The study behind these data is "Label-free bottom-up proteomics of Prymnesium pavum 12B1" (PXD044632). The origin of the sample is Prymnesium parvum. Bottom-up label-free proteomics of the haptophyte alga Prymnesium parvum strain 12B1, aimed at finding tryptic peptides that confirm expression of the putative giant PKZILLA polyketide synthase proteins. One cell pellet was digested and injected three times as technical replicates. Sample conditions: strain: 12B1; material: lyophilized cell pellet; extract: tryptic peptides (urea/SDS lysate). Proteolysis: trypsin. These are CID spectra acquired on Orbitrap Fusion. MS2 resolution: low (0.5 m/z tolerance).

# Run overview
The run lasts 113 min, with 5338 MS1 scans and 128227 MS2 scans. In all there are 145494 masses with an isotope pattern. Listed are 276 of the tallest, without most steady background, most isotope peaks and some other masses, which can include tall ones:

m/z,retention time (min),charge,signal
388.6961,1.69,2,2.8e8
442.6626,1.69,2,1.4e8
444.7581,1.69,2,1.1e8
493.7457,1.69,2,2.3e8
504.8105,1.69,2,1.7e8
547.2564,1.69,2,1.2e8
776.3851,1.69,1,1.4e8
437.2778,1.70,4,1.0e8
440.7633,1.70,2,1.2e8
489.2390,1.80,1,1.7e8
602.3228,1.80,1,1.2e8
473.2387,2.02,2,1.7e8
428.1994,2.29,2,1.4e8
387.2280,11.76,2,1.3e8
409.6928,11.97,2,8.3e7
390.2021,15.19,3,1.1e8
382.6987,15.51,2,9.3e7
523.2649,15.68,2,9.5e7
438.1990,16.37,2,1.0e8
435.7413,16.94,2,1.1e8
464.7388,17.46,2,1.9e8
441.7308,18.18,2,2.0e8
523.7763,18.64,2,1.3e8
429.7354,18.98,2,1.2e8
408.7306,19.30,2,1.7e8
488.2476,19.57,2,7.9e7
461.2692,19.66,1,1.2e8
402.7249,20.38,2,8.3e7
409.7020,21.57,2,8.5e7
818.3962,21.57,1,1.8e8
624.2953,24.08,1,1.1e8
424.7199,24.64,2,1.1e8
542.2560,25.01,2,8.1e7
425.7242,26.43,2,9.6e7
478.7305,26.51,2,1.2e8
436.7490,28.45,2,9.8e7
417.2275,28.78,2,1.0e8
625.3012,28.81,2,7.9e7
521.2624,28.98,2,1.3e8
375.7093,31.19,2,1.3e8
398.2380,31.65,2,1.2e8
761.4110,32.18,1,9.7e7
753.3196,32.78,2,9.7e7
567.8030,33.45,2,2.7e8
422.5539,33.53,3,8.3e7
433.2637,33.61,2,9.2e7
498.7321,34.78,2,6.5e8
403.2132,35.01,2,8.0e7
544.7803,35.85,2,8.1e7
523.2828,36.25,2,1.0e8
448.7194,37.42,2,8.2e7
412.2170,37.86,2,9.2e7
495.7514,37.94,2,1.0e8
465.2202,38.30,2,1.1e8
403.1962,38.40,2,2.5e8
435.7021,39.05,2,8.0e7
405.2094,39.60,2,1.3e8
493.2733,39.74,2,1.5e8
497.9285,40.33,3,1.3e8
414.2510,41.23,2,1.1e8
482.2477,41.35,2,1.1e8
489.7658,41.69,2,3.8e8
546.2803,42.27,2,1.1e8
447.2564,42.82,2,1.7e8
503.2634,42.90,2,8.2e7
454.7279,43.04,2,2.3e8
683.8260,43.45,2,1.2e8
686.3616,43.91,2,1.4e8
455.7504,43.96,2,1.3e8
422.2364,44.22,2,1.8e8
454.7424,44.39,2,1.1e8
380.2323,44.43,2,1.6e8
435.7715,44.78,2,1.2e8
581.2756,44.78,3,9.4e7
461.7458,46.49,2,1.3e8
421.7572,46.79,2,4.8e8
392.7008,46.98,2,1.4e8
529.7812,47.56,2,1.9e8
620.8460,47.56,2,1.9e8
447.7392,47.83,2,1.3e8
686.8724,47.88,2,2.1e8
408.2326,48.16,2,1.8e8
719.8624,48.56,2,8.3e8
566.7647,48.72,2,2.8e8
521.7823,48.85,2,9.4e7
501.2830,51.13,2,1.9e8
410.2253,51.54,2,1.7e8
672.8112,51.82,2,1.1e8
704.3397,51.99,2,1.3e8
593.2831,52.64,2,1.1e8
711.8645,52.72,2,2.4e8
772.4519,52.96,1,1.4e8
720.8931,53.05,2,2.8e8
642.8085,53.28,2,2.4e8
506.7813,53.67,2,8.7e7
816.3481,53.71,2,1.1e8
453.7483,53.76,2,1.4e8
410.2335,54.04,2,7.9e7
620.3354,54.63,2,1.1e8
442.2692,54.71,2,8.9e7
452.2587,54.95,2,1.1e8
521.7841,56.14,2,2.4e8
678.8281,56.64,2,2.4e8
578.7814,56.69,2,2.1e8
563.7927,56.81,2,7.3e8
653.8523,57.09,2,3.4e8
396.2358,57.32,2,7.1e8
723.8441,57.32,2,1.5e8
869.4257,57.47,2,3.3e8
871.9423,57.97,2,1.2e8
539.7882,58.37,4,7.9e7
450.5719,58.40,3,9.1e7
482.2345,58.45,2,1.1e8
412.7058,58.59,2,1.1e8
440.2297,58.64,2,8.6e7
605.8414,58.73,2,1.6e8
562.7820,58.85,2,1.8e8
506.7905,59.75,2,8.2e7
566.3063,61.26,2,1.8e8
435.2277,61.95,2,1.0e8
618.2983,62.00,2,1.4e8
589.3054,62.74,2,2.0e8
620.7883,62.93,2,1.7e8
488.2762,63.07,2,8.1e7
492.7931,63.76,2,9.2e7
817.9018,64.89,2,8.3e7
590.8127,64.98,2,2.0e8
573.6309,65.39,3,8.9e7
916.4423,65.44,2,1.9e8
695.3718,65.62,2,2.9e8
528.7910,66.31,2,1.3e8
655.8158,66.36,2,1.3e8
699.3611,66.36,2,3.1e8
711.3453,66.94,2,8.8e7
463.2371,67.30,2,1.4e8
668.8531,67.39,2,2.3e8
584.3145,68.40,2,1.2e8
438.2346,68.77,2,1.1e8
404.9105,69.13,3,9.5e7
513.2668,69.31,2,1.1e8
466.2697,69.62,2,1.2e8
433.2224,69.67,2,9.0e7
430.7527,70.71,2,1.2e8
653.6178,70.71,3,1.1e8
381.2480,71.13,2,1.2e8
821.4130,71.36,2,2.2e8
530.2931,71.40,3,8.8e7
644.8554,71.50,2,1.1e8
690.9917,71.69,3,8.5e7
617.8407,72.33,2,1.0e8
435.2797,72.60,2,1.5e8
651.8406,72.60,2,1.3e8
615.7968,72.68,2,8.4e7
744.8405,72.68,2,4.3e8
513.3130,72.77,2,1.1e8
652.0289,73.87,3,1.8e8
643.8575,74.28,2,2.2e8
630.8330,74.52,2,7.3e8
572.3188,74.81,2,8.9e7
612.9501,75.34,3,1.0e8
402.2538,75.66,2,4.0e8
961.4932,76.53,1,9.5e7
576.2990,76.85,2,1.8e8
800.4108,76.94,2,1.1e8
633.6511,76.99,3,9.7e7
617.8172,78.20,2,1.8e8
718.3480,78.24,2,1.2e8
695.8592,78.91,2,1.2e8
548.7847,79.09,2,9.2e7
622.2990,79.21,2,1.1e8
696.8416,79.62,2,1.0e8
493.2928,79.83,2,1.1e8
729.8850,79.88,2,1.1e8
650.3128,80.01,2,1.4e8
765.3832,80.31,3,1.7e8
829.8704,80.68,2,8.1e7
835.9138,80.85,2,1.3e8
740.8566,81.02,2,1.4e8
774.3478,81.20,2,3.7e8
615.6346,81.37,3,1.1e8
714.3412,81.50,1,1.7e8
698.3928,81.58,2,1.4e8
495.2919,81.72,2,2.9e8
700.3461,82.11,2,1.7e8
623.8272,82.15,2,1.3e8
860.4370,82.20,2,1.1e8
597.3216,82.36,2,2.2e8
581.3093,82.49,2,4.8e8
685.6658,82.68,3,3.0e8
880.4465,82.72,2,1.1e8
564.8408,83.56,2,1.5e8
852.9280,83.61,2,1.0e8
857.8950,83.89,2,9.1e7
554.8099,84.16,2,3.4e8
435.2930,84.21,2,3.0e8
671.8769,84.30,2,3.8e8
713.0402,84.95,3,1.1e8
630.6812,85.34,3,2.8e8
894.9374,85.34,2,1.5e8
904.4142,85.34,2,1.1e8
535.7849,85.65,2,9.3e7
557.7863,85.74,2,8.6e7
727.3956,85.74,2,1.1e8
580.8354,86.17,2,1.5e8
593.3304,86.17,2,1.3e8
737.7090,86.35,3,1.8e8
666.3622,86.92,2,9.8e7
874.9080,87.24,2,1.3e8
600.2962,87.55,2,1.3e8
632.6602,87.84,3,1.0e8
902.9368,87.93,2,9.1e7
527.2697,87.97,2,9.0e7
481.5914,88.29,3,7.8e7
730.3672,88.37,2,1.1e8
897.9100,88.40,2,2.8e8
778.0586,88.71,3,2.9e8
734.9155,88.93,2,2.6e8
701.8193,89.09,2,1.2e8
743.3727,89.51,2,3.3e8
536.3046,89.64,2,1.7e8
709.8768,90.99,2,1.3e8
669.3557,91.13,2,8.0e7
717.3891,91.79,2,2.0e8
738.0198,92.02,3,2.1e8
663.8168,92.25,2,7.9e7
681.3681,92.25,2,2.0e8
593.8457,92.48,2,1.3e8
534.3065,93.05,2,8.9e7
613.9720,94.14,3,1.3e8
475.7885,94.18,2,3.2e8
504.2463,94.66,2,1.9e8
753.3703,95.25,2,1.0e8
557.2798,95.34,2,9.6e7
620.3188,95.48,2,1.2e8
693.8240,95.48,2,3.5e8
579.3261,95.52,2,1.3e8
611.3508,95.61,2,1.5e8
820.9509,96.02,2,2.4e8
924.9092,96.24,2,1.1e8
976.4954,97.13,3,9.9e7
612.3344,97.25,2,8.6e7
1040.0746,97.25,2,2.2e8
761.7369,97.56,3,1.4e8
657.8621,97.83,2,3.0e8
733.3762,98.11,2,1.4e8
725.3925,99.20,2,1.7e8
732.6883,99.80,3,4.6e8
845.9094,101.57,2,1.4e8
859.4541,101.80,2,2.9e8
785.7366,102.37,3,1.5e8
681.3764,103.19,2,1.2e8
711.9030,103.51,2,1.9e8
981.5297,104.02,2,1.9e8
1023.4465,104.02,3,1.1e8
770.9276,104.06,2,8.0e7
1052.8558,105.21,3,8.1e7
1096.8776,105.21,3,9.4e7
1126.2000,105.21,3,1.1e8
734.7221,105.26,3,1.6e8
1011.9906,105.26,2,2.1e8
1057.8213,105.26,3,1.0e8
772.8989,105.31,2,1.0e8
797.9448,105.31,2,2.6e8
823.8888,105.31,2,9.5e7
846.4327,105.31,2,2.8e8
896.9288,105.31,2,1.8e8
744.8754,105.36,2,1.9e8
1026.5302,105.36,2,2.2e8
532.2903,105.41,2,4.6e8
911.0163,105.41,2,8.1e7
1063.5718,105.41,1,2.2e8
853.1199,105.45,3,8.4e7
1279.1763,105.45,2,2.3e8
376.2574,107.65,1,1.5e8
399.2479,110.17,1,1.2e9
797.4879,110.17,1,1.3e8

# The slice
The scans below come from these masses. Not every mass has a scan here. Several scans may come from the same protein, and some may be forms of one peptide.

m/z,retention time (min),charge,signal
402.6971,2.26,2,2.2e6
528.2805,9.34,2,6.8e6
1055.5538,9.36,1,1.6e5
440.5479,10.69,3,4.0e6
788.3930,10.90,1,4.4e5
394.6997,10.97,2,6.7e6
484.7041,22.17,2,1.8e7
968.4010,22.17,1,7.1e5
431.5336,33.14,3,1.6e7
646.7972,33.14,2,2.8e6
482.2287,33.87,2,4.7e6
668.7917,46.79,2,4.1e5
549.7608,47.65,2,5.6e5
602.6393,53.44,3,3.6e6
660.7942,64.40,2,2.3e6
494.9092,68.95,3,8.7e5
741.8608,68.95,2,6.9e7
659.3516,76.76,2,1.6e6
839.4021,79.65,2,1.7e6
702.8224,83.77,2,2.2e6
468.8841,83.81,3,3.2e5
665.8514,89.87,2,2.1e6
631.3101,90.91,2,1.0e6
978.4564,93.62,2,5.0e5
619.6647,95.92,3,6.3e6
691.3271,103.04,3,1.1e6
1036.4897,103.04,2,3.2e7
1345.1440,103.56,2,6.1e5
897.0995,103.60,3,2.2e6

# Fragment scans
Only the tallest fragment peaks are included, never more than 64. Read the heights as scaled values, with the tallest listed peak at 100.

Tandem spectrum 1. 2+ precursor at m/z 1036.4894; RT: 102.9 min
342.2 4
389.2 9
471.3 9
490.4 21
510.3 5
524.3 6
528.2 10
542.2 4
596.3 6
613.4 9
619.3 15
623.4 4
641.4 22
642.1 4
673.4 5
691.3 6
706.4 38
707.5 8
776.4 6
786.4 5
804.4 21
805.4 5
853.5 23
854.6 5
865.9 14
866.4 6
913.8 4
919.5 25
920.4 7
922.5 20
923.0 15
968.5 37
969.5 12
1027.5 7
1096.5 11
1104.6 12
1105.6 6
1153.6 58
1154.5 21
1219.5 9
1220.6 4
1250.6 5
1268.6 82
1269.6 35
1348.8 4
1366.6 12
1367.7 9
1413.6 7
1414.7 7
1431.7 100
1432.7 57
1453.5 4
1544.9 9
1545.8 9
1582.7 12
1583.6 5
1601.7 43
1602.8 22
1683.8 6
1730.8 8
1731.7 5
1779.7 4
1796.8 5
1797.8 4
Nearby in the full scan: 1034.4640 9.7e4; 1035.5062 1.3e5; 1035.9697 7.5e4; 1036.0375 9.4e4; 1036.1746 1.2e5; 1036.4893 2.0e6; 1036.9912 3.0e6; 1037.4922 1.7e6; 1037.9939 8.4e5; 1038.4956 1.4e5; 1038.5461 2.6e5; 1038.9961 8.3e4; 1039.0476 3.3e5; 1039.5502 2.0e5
Interpretation: VEIEGLYDGQDFSETLTR - near certain, 99%
Protein: Uncharacterized protein (AB1Y20_014575, A0AB34IES0)
Identified fragments: 342.2: b3, 389.2: y3, 471.3: b4, 490.4: y4, 510.3: b5-H2O, 528.2: b5, 613.4: a6, 619.3: y5, 623.4: b6-H2O, 641.4: b6, 706.4: y6, 707.5: y6 isotope, 776.4: a7, 786.4: b7-H2O, 804.4: b7, 805.4: b7 isotope, 853.5: y7, 854.6: y7 isotope, 865.9: y15++, 919.5: b8, 920.4: b8 isotope, 922.5: y16++, 968.5: y8, 969.5: y8 isotope, 1027.5: precursor-H2O++, 1096.5: y9, 1104.6: b10, 1105.6: b10 isotope, 1153.6: y10, 1154.5: y10 isotope, 1219.5: b11, 1220.6: b11 isotope, 1250.6: y11-H2O, 1268.6: y11, 1269.6: y11 isotope, 1366.6: b12, 1367.7: b12 isotope, 1413.6: y12-H2O, 1414.7: y12-NH3, 1431.7: y12, 1432.7: y12 isotope, 1544.9: y13, 1545.8: y13 isotope, 1582.7: b14, 1583.6: b14 isotope, 1601.7: y14, 1602.8: y14 isotope, 1683.8: b15, 1730.8: y15, 1731.7: y15 isotope, 1779.7: b16-NH3, 1796.8: b16, 1797.8: b16 isotope

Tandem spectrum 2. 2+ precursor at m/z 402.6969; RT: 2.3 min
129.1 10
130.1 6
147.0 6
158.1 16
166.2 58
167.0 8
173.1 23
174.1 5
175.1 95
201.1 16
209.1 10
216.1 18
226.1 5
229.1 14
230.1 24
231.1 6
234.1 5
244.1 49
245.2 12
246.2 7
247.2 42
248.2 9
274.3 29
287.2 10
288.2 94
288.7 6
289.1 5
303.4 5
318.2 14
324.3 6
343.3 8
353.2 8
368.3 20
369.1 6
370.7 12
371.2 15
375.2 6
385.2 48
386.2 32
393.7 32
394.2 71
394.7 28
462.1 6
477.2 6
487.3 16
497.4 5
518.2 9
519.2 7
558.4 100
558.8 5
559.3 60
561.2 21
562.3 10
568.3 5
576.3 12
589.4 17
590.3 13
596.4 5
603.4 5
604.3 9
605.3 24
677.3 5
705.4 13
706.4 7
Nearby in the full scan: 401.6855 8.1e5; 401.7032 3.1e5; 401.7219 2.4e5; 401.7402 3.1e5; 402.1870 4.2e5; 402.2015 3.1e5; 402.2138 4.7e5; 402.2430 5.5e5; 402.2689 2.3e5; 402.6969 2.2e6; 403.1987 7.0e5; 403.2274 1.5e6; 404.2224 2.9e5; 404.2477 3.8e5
Interpretation: VM(ox)AGGEPK - near certain, 99%
Protein: Uncharacterized protein (AB1Y20_014575, A0AB34IES0)
Identified fragments: 129.1: y1-H2O, 147.0: y1, 226.1: y2-H2O, 229.1: b2-H2O, 244.1: y2 or y5++, 247.2: b2, 318.2: b3, 353.2: y7++, 375.2: b4, 393.7: precursor-H2O++, 487.3: y5, 558.4: y6, 561.2: b6, 562.3: b6 isotope, 705.4: y7, 706.4: y7 isotope

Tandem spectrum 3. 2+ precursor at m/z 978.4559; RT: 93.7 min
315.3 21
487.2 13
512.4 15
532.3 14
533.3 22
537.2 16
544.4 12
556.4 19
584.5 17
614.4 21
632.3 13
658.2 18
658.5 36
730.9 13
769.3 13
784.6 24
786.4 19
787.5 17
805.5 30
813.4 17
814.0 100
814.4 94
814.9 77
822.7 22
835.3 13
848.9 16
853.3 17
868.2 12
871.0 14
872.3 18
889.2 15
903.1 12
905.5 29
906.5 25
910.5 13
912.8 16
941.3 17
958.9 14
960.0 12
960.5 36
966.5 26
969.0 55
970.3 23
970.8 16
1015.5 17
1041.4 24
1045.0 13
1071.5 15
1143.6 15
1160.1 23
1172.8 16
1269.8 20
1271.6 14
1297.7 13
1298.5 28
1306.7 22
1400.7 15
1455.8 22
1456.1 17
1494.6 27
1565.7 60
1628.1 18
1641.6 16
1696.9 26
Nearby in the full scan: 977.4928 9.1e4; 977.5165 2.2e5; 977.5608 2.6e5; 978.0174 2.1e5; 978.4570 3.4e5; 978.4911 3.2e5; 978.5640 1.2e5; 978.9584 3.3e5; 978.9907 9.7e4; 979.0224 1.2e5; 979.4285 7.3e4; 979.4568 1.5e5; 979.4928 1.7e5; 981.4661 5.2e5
Interpretation: SQVFSTYQDNQPAVMIQ - near certain, 99%
Protein: Uncharacterized protein (AB1Y20_014575, A0AB34IES0)
Identified fragments: 315.3: b3, 532.3: b5-NH3, 544.4: y5-NH3, 632.3: b6-H2O, 658.5: y6, 786.4: y7, 813.4: b7, 969.0: precursor-H2O++, 1015.5: y9, 1143.6: y10, 1298.5: b11, 1306.7: y11, 1494.6: y13, 1565.7: b14, 1641.6: y14, 1696.9: b15

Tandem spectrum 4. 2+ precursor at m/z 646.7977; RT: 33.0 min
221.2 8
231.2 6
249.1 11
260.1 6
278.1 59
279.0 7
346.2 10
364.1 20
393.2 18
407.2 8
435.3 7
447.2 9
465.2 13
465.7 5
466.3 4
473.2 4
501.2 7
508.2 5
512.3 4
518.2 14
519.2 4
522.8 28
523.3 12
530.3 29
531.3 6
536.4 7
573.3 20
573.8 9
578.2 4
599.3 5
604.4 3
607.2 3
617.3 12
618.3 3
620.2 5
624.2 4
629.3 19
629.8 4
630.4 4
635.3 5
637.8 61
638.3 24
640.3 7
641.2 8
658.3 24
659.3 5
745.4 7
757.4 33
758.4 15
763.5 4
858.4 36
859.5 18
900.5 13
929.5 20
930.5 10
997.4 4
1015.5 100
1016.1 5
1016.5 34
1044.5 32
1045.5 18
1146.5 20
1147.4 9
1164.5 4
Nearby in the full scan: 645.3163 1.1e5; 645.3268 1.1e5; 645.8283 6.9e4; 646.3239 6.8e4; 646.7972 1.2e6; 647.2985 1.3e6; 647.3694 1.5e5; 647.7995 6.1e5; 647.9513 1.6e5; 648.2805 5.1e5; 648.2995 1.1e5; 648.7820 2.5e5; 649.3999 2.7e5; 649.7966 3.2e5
Interpretation: FTDATVQHDMK - near certain, 99%
Protein: Uncharacterized protein (AB1Y20_014575, A0AB34IES0)
Identified fragments: 221.2: a2, 231.2: b2-H2O, 249.1: b2, 260.1: y2-H2O, 278.1: y2, 346.2: b3-H2O, 364.1: b3, 393.2: y3, 407.2: a4, 435.3: b4, 465.2: y8++, 512.3: y4-H2O, 518.2: b5-H2O, 519.2: b5-H2O isotope, 522.8: y9++, 530.3: y4, 531.3: y4 isotope, 536.4: b5, 573.3: y10++, 617.3: b6-H2O, 635.3: b6, 637.8: precursor-H2O++, 640.3: y5-H2O, 641.2: y5-NH3, 658.3: y5, 659.3: y5 isotope, 745.4: b7-H2O, 757.4: y6, 758.4: y6 isotope, 763.5: b7, 858.4: y7, 859.5: y7 isotope, 900.5: b8, 929.5: y8, 930.5: y8 isotope, 997.4: b9-H2O, 1015.5: b9, 1044.5: y9, 1045.5: y9 isotope, 1146.5: b10, 1147.4: b10 isotope

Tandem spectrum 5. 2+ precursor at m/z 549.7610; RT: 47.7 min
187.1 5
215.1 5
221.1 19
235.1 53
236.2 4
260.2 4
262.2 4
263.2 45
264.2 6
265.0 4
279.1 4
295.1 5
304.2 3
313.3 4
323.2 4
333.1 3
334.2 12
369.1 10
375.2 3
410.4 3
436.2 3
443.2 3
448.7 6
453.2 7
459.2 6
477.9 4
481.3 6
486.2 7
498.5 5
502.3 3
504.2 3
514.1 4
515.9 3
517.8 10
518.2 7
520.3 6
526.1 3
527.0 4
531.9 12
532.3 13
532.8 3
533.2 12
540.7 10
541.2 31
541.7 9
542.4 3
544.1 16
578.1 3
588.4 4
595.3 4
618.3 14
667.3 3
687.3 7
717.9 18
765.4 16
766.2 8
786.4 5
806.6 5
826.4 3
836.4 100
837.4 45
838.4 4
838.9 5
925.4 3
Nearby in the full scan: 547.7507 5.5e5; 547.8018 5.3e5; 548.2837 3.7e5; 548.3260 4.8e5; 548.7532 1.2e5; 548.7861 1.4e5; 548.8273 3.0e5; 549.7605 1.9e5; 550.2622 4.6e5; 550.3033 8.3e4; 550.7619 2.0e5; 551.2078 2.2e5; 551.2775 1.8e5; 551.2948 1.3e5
Interpretation: YVAFNEAER - near certain, 99%
Protein: Uncharacterized protein (AB1Y20_014575, A0AB34IES0)
Identified fragments: 235.1: a2, 263.2: b2, 304.2: y2, 334.2: b3, 375.2: y3, 481.3: b4, 486.2: y4-H2O, 504.2: y4, 541.2: precursor-H2O++, 595.3: b5, 618.3: y5, 765.4: y6, 766.2: y6 isotope, 836.4: y7, 837.4: y7 isotope

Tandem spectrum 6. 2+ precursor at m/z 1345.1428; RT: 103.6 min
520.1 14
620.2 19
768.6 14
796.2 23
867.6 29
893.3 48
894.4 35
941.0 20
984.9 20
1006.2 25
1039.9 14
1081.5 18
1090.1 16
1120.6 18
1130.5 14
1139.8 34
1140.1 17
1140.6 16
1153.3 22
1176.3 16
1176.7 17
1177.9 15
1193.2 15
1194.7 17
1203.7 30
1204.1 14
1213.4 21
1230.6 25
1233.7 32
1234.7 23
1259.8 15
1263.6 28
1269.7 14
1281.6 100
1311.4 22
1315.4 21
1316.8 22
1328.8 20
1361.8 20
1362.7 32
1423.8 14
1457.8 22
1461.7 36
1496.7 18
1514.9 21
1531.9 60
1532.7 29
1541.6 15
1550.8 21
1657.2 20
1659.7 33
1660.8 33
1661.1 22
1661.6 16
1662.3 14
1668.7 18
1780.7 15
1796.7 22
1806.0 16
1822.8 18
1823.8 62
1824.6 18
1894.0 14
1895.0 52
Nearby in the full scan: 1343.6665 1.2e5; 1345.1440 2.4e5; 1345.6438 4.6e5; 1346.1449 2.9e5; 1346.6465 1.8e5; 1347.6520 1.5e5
Interpretation: GINPDEAVAYGAAVQGGILSGEGGEETK - very likely, 90%
Protein: Uncharacterized protein (AB1Y20_014575, A0AB34IES0)
Identified fragments: 620.2: y6, 796.2: b8, 867.6: b9, 893.3: y9, 894.4: y9 isotope, 1006.2: y10, 1130.5: a12, 1176.7: y12, 1177.9: y12 isotope, 1233.7: y13, 1234.7: y13 isotope, 1316.8: y27++, 1361.8: y14, 1496.7: b16-NH3, 1531.9: y16, 1659.7: y18, 1660.8: y18 isotope, 1796.7: b19, 1822.8: y19, 1894.0: y20

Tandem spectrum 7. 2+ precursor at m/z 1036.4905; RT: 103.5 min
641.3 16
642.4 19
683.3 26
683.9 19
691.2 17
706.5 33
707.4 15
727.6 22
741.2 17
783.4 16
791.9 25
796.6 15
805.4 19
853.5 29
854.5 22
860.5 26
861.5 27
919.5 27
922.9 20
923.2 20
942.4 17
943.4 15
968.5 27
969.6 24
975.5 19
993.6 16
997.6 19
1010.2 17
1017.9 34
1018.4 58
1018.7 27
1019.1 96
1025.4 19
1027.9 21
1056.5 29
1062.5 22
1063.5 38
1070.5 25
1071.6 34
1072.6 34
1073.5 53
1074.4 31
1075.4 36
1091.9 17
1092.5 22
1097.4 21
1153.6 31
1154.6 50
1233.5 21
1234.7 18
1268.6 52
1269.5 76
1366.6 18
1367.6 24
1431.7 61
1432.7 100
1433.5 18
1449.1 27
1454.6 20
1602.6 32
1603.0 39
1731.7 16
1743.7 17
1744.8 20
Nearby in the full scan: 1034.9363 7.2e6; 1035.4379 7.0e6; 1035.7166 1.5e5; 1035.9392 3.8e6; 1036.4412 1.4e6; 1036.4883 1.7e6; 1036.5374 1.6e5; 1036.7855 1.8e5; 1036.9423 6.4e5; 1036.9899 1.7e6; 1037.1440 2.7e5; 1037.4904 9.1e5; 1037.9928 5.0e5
The same precursor as scan 1. The peaks in common include scan 1's b8, b12, y6, y7, y8, y10, y11 and y12.
Interpretation: VEIEGLYDGQDFSETLTR - very likely, 90%
Protein: Uncharacterized protein (AB1Y20_014575, A0AB34IES0)
Identified fragments: 641.3: b6, 706.5: y6, 707.4: y6 isotope, 853.5: y7, 919.5: b8, 968.5: y8, 1153.6: y10, 1268.6: y11, 1366.6: b12, 1431.7: y12

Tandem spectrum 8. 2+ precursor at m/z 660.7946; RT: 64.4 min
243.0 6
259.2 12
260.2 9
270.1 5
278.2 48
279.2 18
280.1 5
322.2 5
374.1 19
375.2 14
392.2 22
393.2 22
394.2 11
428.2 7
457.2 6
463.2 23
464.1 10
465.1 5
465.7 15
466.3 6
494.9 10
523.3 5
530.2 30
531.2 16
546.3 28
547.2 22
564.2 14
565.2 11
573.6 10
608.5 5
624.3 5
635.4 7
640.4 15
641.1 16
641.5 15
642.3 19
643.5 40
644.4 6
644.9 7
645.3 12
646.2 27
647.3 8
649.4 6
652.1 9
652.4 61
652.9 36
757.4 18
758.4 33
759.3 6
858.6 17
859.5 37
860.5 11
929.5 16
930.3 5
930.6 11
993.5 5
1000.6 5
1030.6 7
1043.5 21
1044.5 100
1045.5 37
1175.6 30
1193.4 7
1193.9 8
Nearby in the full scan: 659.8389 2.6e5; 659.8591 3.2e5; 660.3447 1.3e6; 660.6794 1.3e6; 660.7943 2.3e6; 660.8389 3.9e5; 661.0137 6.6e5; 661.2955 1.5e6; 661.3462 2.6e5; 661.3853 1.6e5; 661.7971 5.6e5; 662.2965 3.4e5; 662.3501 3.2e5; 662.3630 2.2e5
Against scan 4, the neutral mass is about 27.99 Da heavier. Shared peaks include that scan's y2, y3, y4, y6, y7, y8 and y9. Shifted by that mass: scan 4's b3 to 392.2, b4 to 463.2, b5 to 564.2, b9 to 1043.5.
Interpretation: (fo)-FTDATVQHDMK - very likely, 90%
Protein: Uncharacterized protein (AB1Y20_014575, A0AB34IES0)
Identified fragments: 259.2: b2-H2O, 278.2: y2, 374.1: b3-H2O, 392.2: b3, 393.2: y3, 463.2: b4, 530.2: y4, 546.3: b5-H2O, 564.2: b5, 635.4: a6, 640.4: y5-H2O, 645.3: b6-H2O, 652.1: precursor-H2O++, 757.4: y6, 858.6: y7, 929.5: y8, 1043.5: b9, 1044.5: y9, 1045.5: y9 isotope

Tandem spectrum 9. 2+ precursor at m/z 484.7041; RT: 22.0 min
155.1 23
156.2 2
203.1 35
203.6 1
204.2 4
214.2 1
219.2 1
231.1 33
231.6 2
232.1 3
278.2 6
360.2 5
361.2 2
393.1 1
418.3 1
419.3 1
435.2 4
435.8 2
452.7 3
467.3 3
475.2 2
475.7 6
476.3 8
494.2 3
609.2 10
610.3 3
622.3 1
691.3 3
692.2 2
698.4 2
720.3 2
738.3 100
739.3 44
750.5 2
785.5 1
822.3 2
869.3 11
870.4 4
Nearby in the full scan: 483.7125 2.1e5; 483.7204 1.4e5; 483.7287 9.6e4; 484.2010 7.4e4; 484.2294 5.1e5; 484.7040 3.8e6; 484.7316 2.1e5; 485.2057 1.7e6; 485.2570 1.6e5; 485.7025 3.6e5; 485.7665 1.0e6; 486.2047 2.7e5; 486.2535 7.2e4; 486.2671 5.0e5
Interpretation: VMEDSEMK - near certain, 99%
Protein: Uncharacterized protein (AB1Y20_014575, A0AB34IES0)
Identified fragments: 203.1: a2, 231.1: b2, 278.2: y2, 360.2: b3, 361.2: b3 isotope, 435.2: y7++, 475.2: b4, 475.7: precursor-H2O++, 494.2: y4, 609.2: y5, 610.3: y5 isotope, 691.3: b6, 738.3: y6, 739.3: y6 isotope, 822.3: b7, 869.3: y7, 870.4: y7 isotope

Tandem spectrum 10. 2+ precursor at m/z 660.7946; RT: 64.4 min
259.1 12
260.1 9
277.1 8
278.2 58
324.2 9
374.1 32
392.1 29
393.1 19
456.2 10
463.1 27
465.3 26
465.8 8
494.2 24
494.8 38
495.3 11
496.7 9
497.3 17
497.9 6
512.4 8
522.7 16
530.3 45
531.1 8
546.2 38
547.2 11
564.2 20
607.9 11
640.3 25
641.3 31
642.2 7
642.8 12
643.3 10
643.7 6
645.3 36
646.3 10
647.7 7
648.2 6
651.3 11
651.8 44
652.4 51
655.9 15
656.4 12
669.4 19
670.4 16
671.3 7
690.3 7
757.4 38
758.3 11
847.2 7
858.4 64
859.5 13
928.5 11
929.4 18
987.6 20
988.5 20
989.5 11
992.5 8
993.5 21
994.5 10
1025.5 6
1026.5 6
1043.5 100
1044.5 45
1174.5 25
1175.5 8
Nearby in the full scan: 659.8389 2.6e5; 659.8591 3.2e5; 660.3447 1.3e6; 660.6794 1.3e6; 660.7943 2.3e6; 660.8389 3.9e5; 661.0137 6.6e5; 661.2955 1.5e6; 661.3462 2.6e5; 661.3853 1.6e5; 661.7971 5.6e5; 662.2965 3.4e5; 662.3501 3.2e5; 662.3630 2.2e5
The same precursor as scan 8 and at about the same time. The peaks in common include scan 8's b4, b5, b9, y2, y4, y6, y7 and y8.
Interpretation: (fo)-FTDATVQHDMK - very likely, 85%; else none of these - long shot, 15%
Protein: Uncharacterized protein (AB1Y20_014575, A0AB34IES0)
Identified fragments: 259.1: b2-H2O, 277.1: b2, 278.2: y2, 374.1: b3-H2O, 392.1: b3, 463.1: b4, 530.3: y4, 531.1: y4 isotope, 546.2: b5-H2O, 547.2: b5-H2O isotope, 564.2: b5, 640.3: y5-H2O, 641.3: y5-NH3, 642.2: y5-NH3 isotope, 645.3: b6-H2O, 646.3: b6-H2O isotope, 651.8: precursor-H2O++, 757.4: y6, 758.3: y6 isotope, 858.4: y7, 859.5: y7 isotope, 928.5: b8, 929.4: y8, 1025.5: b9-H2O, 1043.5: b9, 1174.5: b10, 1175.5: b10 isotope

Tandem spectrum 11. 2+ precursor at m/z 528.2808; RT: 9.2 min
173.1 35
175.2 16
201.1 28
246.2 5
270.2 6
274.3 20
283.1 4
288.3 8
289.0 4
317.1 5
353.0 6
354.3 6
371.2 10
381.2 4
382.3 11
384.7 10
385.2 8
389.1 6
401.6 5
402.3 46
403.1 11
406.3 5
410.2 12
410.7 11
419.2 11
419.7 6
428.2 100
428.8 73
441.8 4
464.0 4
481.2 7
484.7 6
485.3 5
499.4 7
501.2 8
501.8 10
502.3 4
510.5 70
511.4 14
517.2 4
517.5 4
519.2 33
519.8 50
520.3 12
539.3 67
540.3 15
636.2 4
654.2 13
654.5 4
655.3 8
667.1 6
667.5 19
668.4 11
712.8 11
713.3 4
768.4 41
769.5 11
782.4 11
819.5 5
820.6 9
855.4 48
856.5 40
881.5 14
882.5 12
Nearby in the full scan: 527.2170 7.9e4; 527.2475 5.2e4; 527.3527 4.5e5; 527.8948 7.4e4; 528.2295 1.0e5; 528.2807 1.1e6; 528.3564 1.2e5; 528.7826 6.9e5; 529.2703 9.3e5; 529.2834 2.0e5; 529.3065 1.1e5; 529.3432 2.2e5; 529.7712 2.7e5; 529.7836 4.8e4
Interpretation: SLSTQHQVR - near certain, 99%
Protein: Uncharacterized protein (AB1Y20_014575, A0AB34IES0)
Identified fragments: 173.1: a2, 175.2: y1, 201.1: b2, 274.3: y2, 288.3: b3, 371.2: b4-H2O, 384.7: y6++, 389.1: b4, 402.3: y3, 403.1: y3 isotope, 428.2: y7++, 499.4: b5-H2O, 517.2: b5, 519.8: precursor-H2O++, 539.3: y4, 540.3: y4 isotope, 654.2: b6, 667.5: y5, 668.4: y5 isotope, 768.4: y6, 769.5: y6 isotope, 782.4: b7, 855.4: y7, 881.5: b8

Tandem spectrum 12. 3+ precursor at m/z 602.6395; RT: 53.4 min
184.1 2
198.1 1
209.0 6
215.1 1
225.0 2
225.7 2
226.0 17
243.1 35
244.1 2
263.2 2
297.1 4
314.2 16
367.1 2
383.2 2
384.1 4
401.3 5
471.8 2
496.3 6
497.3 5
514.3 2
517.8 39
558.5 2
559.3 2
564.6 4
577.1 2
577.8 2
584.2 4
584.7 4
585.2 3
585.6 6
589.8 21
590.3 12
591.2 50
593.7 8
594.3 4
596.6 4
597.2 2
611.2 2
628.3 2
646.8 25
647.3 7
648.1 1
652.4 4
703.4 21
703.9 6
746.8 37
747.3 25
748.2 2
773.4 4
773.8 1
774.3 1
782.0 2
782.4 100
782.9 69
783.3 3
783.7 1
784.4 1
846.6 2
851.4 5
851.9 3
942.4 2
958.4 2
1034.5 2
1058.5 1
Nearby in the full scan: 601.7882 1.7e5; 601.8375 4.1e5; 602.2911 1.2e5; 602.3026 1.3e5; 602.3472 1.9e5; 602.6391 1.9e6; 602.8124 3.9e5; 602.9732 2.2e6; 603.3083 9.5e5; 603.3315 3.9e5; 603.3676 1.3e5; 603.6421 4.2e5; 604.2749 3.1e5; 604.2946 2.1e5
Interpretation: NQASLNPTNTIYDAKR - near certain, 99%
Protein: Uncharacterized protein (AB1Y20_014575, A0AB34IES0)
Identified fragments: 226.0: b2-NH3, 243.1: b2, 297.1: b3-NH3, 314.2: b3, 384.1: b4-NH3, 401.3: b4, 496.3: b5-H2O, 577.8: b11++, 589.8: y10++, 611.2: b6-NH3, 628.3: b6, 646.8: y11++, 652.4: y5, 703.4: y12++, 746.8: y13++, 782.4: y14++, 846.6: y15++

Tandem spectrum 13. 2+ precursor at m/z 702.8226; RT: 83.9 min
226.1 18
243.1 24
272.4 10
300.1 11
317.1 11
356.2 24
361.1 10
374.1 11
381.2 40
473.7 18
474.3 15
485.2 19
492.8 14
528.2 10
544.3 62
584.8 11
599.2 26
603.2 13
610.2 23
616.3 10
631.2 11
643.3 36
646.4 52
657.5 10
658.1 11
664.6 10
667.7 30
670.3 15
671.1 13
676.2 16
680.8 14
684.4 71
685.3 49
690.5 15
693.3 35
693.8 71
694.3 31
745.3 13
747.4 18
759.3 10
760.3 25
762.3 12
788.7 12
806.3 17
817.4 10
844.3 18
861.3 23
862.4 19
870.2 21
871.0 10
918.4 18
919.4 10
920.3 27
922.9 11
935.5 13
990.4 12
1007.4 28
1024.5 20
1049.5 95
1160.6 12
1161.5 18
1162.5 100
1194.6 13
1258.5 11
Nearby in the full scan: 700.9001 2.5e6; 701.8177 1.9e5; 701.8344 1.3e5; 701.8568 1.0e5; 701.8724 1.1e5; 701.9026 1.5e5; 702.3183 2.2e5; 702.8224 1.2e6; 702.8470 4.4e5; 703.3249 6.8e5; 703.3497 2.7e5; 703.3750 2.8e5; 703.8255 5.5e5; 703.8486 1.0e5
Interpretation: NQLENYVYSM(ox)K - near certain, 99%
Protein: Uncharacterized protein (AB1Y20_014575, A0AB34IES0)
Identified fragments: 226.1: b2-NH3, 243.1: b2, 356.2: b3, 381.2: y3, 485.2: b4, 544.3: y4, 599.2: b5, 643.3: y5, 693.8: precursor-H2O++, 745.3: b6-NH3, 762.3: b6, 806.3: y6, 844.3: b7-NH3, 861.3: b7, 920.3: y7, 1007.4: b8-NH3, 1024.5: b8, 1049.5: y8, 1162.5: y9, 1258.5: b10

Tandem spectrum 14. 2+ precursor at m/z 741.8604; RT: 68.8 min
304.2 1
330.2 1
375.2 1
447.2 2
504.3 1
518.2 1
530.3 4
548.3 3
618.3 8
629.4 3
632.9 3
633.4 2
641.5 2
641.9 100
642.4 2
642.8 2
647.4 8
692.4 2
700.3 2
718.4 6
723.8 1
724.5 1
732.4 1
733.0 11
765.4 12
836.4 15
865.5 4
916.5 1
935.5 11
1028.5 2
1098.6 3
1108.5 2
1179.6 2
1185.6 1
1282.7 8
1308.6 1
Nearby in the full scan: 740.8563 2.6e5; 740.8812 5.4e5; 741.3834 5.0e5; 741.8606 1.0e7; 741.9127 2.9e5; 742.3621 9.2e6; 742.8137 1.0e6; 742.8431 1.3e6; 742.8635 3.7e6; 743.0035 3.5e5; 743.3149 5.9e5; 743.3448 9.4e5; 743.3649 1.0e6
Relative to scan 5, this peptide measures about 384.20 Da heavier. The peaks in common include scan 5's y2, y3, y4, y5, y6 and y7. Moved by the same mass: scan 5's b2 to 647.4 (b6 here), b3 to 718.4 (b7 here), b4 to 865.5 (b8 here).
Interpretation: VTPSYVAFNEAER - near certain, 99%
Protein: Uncharacterized protein (AB1Y20_014575, A0AB34IES0)
Identified fragments: 304.2: y2, 375.2: y3, 504.3: y4, 530.3: b5-H2O, 548.3: b5, 618.3: y5, 629.4: b6-H2O, 632.9: y11-H2O++, 641.9: y11++, 647.4: b6, 718.4: b7, 733.0: precursor-H2O++, 765.4: y6, 836.4: y7, 865.5: b8, 935.5: y8, 1098.6: y9, 1108.5: b10, 1179.6: b11, 1282.7: y11, 1308.6: b12

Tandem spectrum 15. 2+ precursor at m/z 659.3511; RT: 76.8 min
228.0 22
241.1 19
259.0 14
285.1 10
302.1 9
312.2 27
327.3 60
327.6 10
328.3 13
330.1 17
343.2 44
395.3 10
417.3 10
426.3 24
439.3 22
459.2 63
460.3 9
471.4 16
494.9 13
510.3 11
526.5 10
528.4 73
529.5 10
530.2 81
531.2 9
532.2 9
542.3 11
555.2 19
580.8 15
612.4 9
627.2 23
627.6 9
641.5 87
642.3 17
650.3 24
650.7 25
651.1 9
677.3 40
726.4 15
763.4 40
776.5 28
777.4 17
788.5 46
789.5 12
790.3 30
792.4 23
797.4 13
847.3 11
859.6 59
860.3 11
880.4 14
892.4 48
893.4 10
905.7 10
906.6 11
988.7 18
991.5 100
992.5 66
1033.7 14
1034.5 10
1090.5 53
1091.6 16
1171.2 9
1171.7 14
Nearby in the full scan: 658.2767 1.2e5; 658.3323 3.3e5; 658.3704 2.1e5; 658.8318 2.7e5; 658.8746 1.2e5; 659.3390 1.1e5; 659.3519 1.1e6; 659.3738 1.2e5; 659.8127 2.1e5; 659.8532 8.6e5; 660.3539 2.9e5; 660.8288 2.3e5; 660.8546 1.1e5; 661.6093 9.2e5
Interpretation: (fo)-ETAEAFLGKPVK - very likely, 90%
Protein: Uncharacterized protein (AB1Y20_014575, A0AB34IES0)
Identified fragments: 241.1: b2-H2O, 259.0: b2, 302.1: a3, 312.2: b3-H2O, 330.1: b3, 343.2: y3, 459.2: b4, 460.3: b4 isotope, 471.4: y4, 494.9: y9++, 510.3: y5-H2O, 528.4: y5, 529.5: y5 isotope, 530.2: b5, 531.2: b5 isotope, 641.5: y6, 642.3: y6 isotope, 650.3: precursor-H2O++, 677.3: b6, 788.5: y7, 789.5: y7 isotope, 790.3: b7, 847.3: b8, 859.6: y8, 988.7: y9, 1171.7: b11

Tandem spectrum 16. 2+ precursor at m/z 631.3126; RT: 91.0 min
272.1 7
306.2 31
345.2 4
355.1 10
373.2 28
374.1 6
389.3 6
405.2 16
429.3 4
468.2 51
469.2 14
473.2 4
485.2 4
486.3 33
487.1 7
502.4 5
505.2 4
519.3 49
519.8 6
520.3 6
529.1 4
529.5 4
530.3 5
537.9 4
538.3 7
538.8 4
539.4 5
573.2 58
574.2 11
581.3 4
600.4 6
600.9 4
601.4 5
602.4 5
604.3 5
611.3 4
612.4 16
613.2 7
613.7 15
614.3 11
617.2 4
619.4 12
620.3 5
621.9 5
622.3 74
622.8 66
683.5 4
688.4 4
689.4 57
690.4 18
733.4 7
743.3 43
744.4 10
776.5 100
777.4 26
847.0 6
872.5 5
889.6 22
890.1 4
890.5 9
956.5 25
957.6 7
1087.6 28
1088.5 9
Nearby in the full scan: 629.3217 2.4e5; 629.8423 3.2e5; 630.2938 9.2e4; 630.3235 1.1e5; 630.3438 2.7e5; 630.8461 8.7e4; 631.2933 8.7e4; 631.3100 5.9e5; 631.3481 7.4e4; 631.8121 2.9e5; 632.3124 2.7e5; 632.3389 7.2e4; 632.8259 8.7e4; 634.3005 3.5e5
Interpretation: no peptide assigned

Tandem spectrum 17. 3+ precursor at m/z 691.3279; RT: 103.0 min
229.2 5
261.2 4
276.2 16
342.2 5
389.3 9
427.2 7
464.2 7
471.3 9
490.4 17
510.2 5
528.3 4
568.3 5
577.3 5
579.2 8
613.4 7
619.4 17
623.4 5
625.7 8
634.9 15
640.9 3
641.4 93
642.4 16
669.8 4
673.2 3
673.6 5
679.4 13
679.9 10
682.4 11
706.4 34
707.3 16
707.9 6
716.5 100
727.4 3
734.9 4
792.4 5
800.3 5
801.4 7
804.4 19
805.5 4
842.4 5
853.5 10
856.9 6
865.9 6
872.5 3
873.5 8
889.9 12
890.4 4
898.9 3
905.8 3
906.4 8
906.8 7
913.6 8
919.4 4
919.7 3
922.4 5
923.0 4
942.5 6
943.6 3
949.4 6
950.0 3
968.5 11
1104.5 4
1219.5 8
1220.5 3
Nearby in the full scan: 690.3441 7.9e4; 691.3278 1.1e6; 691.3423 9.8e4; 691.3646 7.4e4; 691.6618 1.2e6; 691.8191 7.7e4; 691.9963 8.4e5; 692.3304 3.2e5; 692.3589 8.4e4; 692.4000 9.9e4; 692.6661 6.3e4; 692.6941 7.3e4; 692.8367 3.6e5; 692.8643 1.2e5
Same neutral mass as scan 1, at another charge and at about the same time. Recurring here: that scan's y3, y4, y5, y6, y7, y8, y15++ and y16++.
Interpretation: VEIEGLYDGQDFSETLTR - near certain, 99%
Protein: Uncharacterized protein (AB1Y20_014575, A0AB34IES0)
Identified fragments: 229.2: b2, 276.2: y2, 342.2: b3, 389.3: y3, 427.2: y7++, 471.3: b4, 490.4: y4, 528.3: b5, 577.3: y10++, 613.4: a6, 619.4: y5, 623.4: b6-H2O, 625.7: y11-H2O++, 634.9: y11++, 641.4: b6, 642.4: b6 isotope, 706.4: y6, 707.3: y6 isotope, 716.5: y12++, 727.4: b13++, 801.4: y14++, 804.4: b7, 805.5: b7 isotope, 842.4: b15++, 853.5: y7, 865.9: y15++, 889.9: b16-H2O++, 898.9: b16++, 913.6: y16-H2O++, 919.4: b8, 922.4: y16++, 968.5: y8, 1104.5: b10, 1219.5: b11, 1220.5: b11 isotope

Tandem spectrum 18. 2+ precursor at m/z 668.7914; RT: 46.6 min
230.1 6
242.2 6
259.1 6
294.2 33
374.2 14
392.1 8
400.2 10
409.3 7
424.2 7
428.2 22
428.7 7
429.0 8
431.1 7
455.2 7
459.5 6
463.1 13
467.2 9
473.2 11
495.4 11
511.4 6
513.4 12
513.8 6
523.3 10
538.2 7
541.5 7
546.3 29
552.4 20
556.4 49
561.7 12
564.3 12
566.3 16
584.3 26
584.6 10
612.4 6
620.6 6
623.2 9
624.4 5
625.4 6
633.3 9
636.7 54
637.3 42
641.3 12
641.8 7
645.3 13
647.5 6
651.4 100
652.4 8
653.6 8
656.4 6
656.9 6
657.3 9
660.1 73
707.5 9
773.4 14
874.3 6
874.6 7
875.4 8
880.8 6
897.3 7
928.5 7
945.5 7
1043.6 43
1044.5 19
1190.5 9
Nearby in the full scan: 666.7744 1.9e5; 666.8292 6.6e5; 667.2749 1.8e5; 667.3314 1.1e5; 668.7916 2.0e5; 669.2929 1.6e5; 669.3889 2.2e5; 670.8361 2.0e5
Compared with scan 8, this peptide measures about 15.99 Da heavier. Recurring here: scan 8's b3, b4, b5 and b9. Shifted by that mass: that scan's y2 to 294.2, y3 to 409.3, y4 to 546.3, y6 to 773.4, y7 to 874.6.
Interpretation: (fo)-FTDATVQHDM(ox)K - very likely, 85%; else none of these - long shot, 15%
Protein: Uncharacterized protein (AB1Y20_014575, A0AB34IES0)
Identified fragments: 259.1: b2-H2O, 294.2: y2, 374.2: b3-H2O, 392.1: b3, 409.3: y3, 463.1: b4, 473.2: y8++, 546.3: y4, 564.3: b5, 645.3: b6-H2O, 656.4: y5-H2O, 657.3: y5-NH3, 660.1: precursor-H2O++, 773.4: y6, 874.6: y7, 945.5: y8, 1043.6: b9, 1044.5: b9 isotope, 1190.5: b10

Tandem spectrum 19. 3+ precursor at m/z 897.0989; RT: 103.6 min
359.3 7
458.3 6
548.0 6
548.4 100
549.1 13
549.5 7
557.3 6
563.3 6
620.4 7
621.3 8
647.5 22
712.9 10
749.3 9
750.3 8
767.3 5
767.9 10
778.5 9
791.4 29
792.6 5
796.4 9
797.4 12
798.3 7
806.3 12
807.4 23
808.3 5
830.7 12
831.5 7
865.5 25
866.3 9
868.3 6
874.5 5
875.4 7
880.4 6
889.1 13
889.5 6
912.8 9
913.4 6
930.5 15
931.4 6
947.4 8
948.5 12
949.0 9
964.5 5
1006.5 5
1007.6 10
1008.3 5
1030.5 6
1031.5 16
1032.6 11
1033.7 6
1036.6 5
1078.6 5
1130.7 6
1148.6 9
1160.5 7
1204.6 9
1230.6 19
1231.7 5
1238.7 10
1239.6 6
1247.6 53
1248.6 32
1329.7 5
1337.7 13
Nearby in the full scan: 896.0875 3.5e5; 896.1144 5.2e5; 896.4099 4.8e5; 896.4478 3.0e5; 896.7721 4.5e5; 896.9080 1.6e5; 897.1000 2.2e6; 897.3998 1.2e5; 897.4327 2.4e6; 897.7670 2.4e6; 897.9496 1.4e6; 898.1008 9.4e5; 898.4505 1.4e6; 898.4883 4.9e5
The same neutral mass as scan 6, in a different charge state and at about the same time. The peaks in common include scan 6's b8, y6 and y10.
Interpretation: GINPDEAVAYGAAVQGGILSGEGGEETK - very likely, 90%
Protein: Uncharacterized protein (AB1Y20_014575, A0AB34IES0)
Identified fragments: 359.3: y3-H2O, 563.3: y5, 620.4: y6, 749.3: y7, 778.5: b8-H2O, 796.4: b8, 806.3: y8, 830.7: y18++, 875.4: y9-H2O, 947.4: y20++, 1006.5: y10, 1030.5: b10

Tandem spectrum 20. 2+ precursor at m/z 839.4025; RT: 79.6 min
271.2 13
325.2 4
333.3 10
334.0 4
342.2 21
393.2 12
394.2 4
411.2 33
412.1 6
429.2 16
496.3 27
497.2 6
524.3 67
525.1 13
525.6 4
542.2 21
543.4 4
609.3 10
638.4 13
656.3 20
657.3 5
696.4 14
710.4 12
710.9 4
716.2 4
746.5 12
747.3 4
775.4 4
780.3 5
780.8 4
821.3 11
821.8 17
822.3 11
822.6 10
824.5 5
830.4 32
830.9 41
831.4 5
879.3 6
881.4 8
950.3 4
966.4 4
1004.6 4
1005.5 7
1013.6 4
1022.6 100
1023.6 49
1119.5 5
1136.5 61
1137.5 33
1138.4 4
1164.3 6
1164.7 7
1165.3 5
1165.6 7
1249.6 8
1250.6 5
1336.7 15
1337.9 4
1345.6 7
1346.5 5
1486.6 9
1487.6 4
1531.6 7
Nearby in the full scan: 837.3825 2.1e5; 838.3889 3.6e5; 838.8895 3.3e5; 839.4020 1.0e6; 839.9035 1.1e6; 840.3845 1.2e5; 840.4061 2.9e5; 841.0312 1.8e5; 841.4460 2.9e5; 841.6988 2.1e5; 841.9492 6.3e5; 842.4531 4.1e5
Interpretation: (fo)-NQASLNPTNTIYDAK - very likely, 85%; else none of these - long shot, 15%
Protein: Uncharacterized protein (AB1Y20_014575, A0AB34IES0)
Identified fragments: 271.2: b2, 325.2: b3-NH3, 333.3: y3, 342.2: b3, 411.2: b4-H2O, 429.2: b4, 496.3: y4, 497.2: y4 isotope, 524.3: b5-H2O, 525.1: b5-H2O isotope, 542.2: b5, 543.4: b5 isotope, 609.3: y5, 638.4: b6-H2O, 656.3: b6, 657.3: b6 isotope, 710.4: y6, 824.5: y7, 830.4: precursor-H2O++, 1004.6: y9-H2O, 1005.5: y9-NH3, 1022.6: y9, 1023.6: y9 isotope, 1119.5: y10-NH3, 1136.5: y10, 1137.5: y10 isotope, 1164.7: b11-H2O, 1165.6: b11-NH3, 1249.6: y11, 1250.6: y11 isotope, 1336.7: y12, 1345.6: b12, 1346.5: b12 isotope, 1531.6: b14

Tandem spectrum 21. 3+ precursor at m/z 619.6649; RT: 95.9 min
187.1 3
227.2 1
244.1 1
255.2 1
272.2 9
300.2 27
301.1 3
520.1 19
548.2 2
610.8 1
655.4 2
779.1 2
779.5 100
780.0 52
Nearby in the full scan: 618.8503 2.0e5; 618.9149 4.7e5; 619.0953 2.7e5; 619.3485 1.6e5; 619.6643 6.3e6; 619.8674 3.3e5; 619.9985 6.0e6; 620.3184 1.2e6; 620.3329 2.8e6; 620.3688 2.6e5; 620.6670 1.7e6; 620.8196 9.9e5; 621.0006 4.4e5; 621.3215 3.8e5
Interpretation: LWPFEVVSQDGKPNIK - toss-up, 60%; else none of these - toss-up, 40%
Protein: Uncharacterized protein (AB1Y20_014575, A0AB34IES0), if the peptide is right
Identified fragments: 272.2: a2, 300.2: b2, 520.1: y14+++, 779.5: y14++

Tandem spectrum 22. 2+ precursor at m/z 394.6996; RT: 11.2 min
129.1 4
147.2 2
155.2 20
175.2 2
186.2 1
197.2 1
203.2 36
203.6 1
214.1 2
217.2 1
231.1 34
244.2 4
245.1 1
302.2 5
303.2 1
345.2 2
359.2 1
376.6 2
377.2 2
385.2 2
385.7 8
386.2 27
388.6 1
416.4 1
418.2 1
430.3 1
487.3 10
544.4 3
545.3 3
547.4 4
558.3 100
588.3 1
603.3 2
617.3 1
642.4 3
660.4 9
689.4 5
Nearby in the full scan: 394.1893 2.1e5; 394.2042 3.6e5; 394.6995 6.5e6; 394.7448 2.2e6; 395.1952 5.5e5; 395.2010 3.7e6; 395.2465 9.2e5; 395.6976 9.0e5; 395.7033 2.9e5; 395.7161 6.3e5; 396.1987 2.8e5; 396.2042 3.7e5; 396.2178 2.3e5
Against scan 2, this peptide measures about 15.99 Da lighter. Shared peaks include scan 2's y1, y5 and y6. Shifted by that mass: that scan's b2 to 231.1, b3 to 302.2, b4 to 359.2, b6 to 545.3, y7 to 689.4.
Interpretation: VMAGGEPK - near certain, 99%
Protein: Uncharacterized protein (AB1Y20_014575, A0AB34IES0)
Identified fragments: 129.1: y1-H2O, 147.2: y1, 203.2: a2, 231.1: b2, 244.2: y2, 302.2: b3, 345.2: y7++, 359.2: b4, 385.7: precursor-H2O++, 487.3: y5, 545.3: b6, 558.3: y6, 642.4: b7, 689.4: y7

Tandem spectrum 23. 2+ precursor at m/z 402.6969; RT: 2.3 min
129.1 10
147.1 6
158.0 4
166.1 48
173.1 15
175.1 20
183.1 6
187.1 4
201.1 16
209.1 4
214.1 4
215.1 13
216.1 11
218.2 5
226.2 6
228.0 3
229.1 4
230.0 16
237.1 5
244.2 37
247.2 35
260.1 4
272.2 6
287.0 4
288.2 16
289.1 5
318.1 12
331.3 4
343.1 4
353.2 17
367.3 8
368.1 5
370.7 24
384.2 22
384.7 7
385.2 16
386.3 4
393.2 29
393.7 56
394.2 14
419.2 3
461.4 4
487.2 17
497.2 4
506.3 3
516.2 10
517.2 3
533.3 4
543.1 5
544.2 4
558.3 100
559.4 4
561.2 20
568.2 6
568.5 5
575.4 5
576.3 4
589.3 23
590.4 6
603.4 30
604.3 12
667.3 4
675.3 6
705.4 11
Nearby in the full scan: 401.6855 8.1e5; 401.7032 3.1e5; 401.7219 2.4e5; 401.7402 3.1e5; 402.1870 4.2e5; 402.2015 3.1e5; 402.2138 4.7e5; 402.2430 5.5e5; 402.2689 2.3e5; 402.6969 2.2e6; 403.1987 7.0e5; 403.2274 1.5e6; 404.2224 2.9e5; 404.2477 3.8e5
The same precursor as scan 2 and at about the same time. Shared peaks include scan 2's b2, b3, b6, y1, y5, y6, y7 and y7++.
Interpretation: VM(ox)AGGEPK - near certain, 99%
Protein: Uncharacterized protein (AB1Y20_014575, A0AB34IES0)
Identified fragments: 129.1: y1-H2O, 147.1: y1, 226.2: y2-H2O, 229.1: b2-H2O, 244.2: y2, 247.2: b2, 318.1: b3, 353.2: y7++, 393.7: precursor-H2O++, 487.2: y5, 533.3: a6, 558.3: y6, 559.4: y6 isotope, 561.2: b6, 705.4: y7

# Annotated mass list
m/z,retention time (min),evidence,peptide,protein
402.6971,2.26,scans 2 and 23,VM(ox)AGGEPK,Uncharacterized protein (A0AB34IES0)
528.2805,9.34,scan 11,SLSTQHQVR,Uncharacterized protein (A0AB34IES0)
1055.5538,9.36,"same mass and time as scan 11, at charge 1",SLSTQHQVR,Uncharacterized protein (A0AB34IES0)
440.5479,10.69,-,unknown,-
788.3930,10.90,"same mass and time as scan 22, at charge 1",VMAGGEPK,Uncharacterized protein (A0AB34IES0)
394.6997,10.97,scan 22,VMAGGEPK,Uncharacterized protein (A0AB34IES0)
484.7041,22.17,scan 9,VMEDSEMK,Uncharacterized protein (A0AB34IES0)
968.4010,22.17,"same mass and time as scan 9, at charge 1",VMEDSEMK,Uncharacterized protein (A0AB34IES0)
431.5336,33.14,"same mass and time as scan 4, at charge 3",FTDATVQHDMK,Uncharacterized protein (A0AB34IES0)
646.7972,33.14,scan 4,FTDATVQHDMK,Uncharacterized protein (A0AB34IES0)
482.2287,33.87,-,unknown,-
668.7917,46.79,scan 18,(fo)-FTDATVQHDM(ox)K,Uncharacterized protein (A0AB34IES0)
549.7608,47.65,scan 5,YVAFNEAER,Uncharacterized protein (A0AB34IES0)
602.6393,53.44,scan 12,NQASLNPTNTIYDAKR,Uncharacterized protein (A0AB34IES0)
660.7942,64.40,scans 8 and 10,(fo)-FTDATVQHDMK,Uncharacterized protein (A0AB34IES0)
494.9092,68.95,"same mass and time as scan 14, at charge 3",VTPSYVAFNEAER,Uncharacterized protein (A0AB34IES0)
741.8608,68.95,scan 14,VTPSYVAFNEAER,Uncharacterized protein (A0AB34IES0)
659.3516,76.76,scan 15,(fo)-ETAEAFLGKPVK,Uncharacterized protein (A0AB34IES0)
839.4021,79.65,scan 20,(fo)-NQASLNPTNTIYDAK,Uncharacterized protein (A0AB34IES0)
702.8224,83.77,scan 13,NQLENYVYSM(ox)K,Uncharacterized protein (A0AB34IES0)
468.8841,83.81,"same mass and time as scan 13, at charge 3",NQLENYVYSM(ox)K,Uncharacterized protein (A0AB34IES0)
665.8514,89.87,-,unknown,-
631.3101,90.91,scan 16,unknown,-
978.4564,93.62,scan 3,SQVFSTYQDNQPAVMIQ,Uncharacterized protein (A0AB34IES0)
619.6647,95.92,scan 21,LWPFEVVSQDGKPNIK (uncertain),"Uncharacterized protein (A0AB34IES0), if the peptide is right"
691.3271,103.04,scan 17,VEIEGLYDGQDFSETLTR,Uncharacterized protein (A0AB34IES0)
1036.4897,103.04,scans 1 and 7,VEIEGLYDGQDFSETLTR,Uncharacterized protein (A0AB34IES0)
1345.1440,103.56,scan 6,GINPDEAVAYGAAVQGGILSGEGGEETK,Uncharacterized protein (A0AB34IES0)
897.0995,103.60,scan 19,GINPDEAVAYGAAVQGGILSGEGGEETK,Uncharacterized protein (A0AB34IES0)

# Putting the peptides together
- Scans 1, 2, 3, 4, 5, 6, 7, 8, 9, 10, 11, 12, 13, 14, 15, 17, 18, 19, 20, 22 and 23: 13 peptides of Uncharacterized protein (AB1Y20_014575, A0AB34IES0). These scans cover residues 57-69, 77-92, 98-108, 125-132, 149-160, 292-318, 339-346, 381-408, 444-460 and 559-569 of its 656 residues. Scan 21 may belong here too.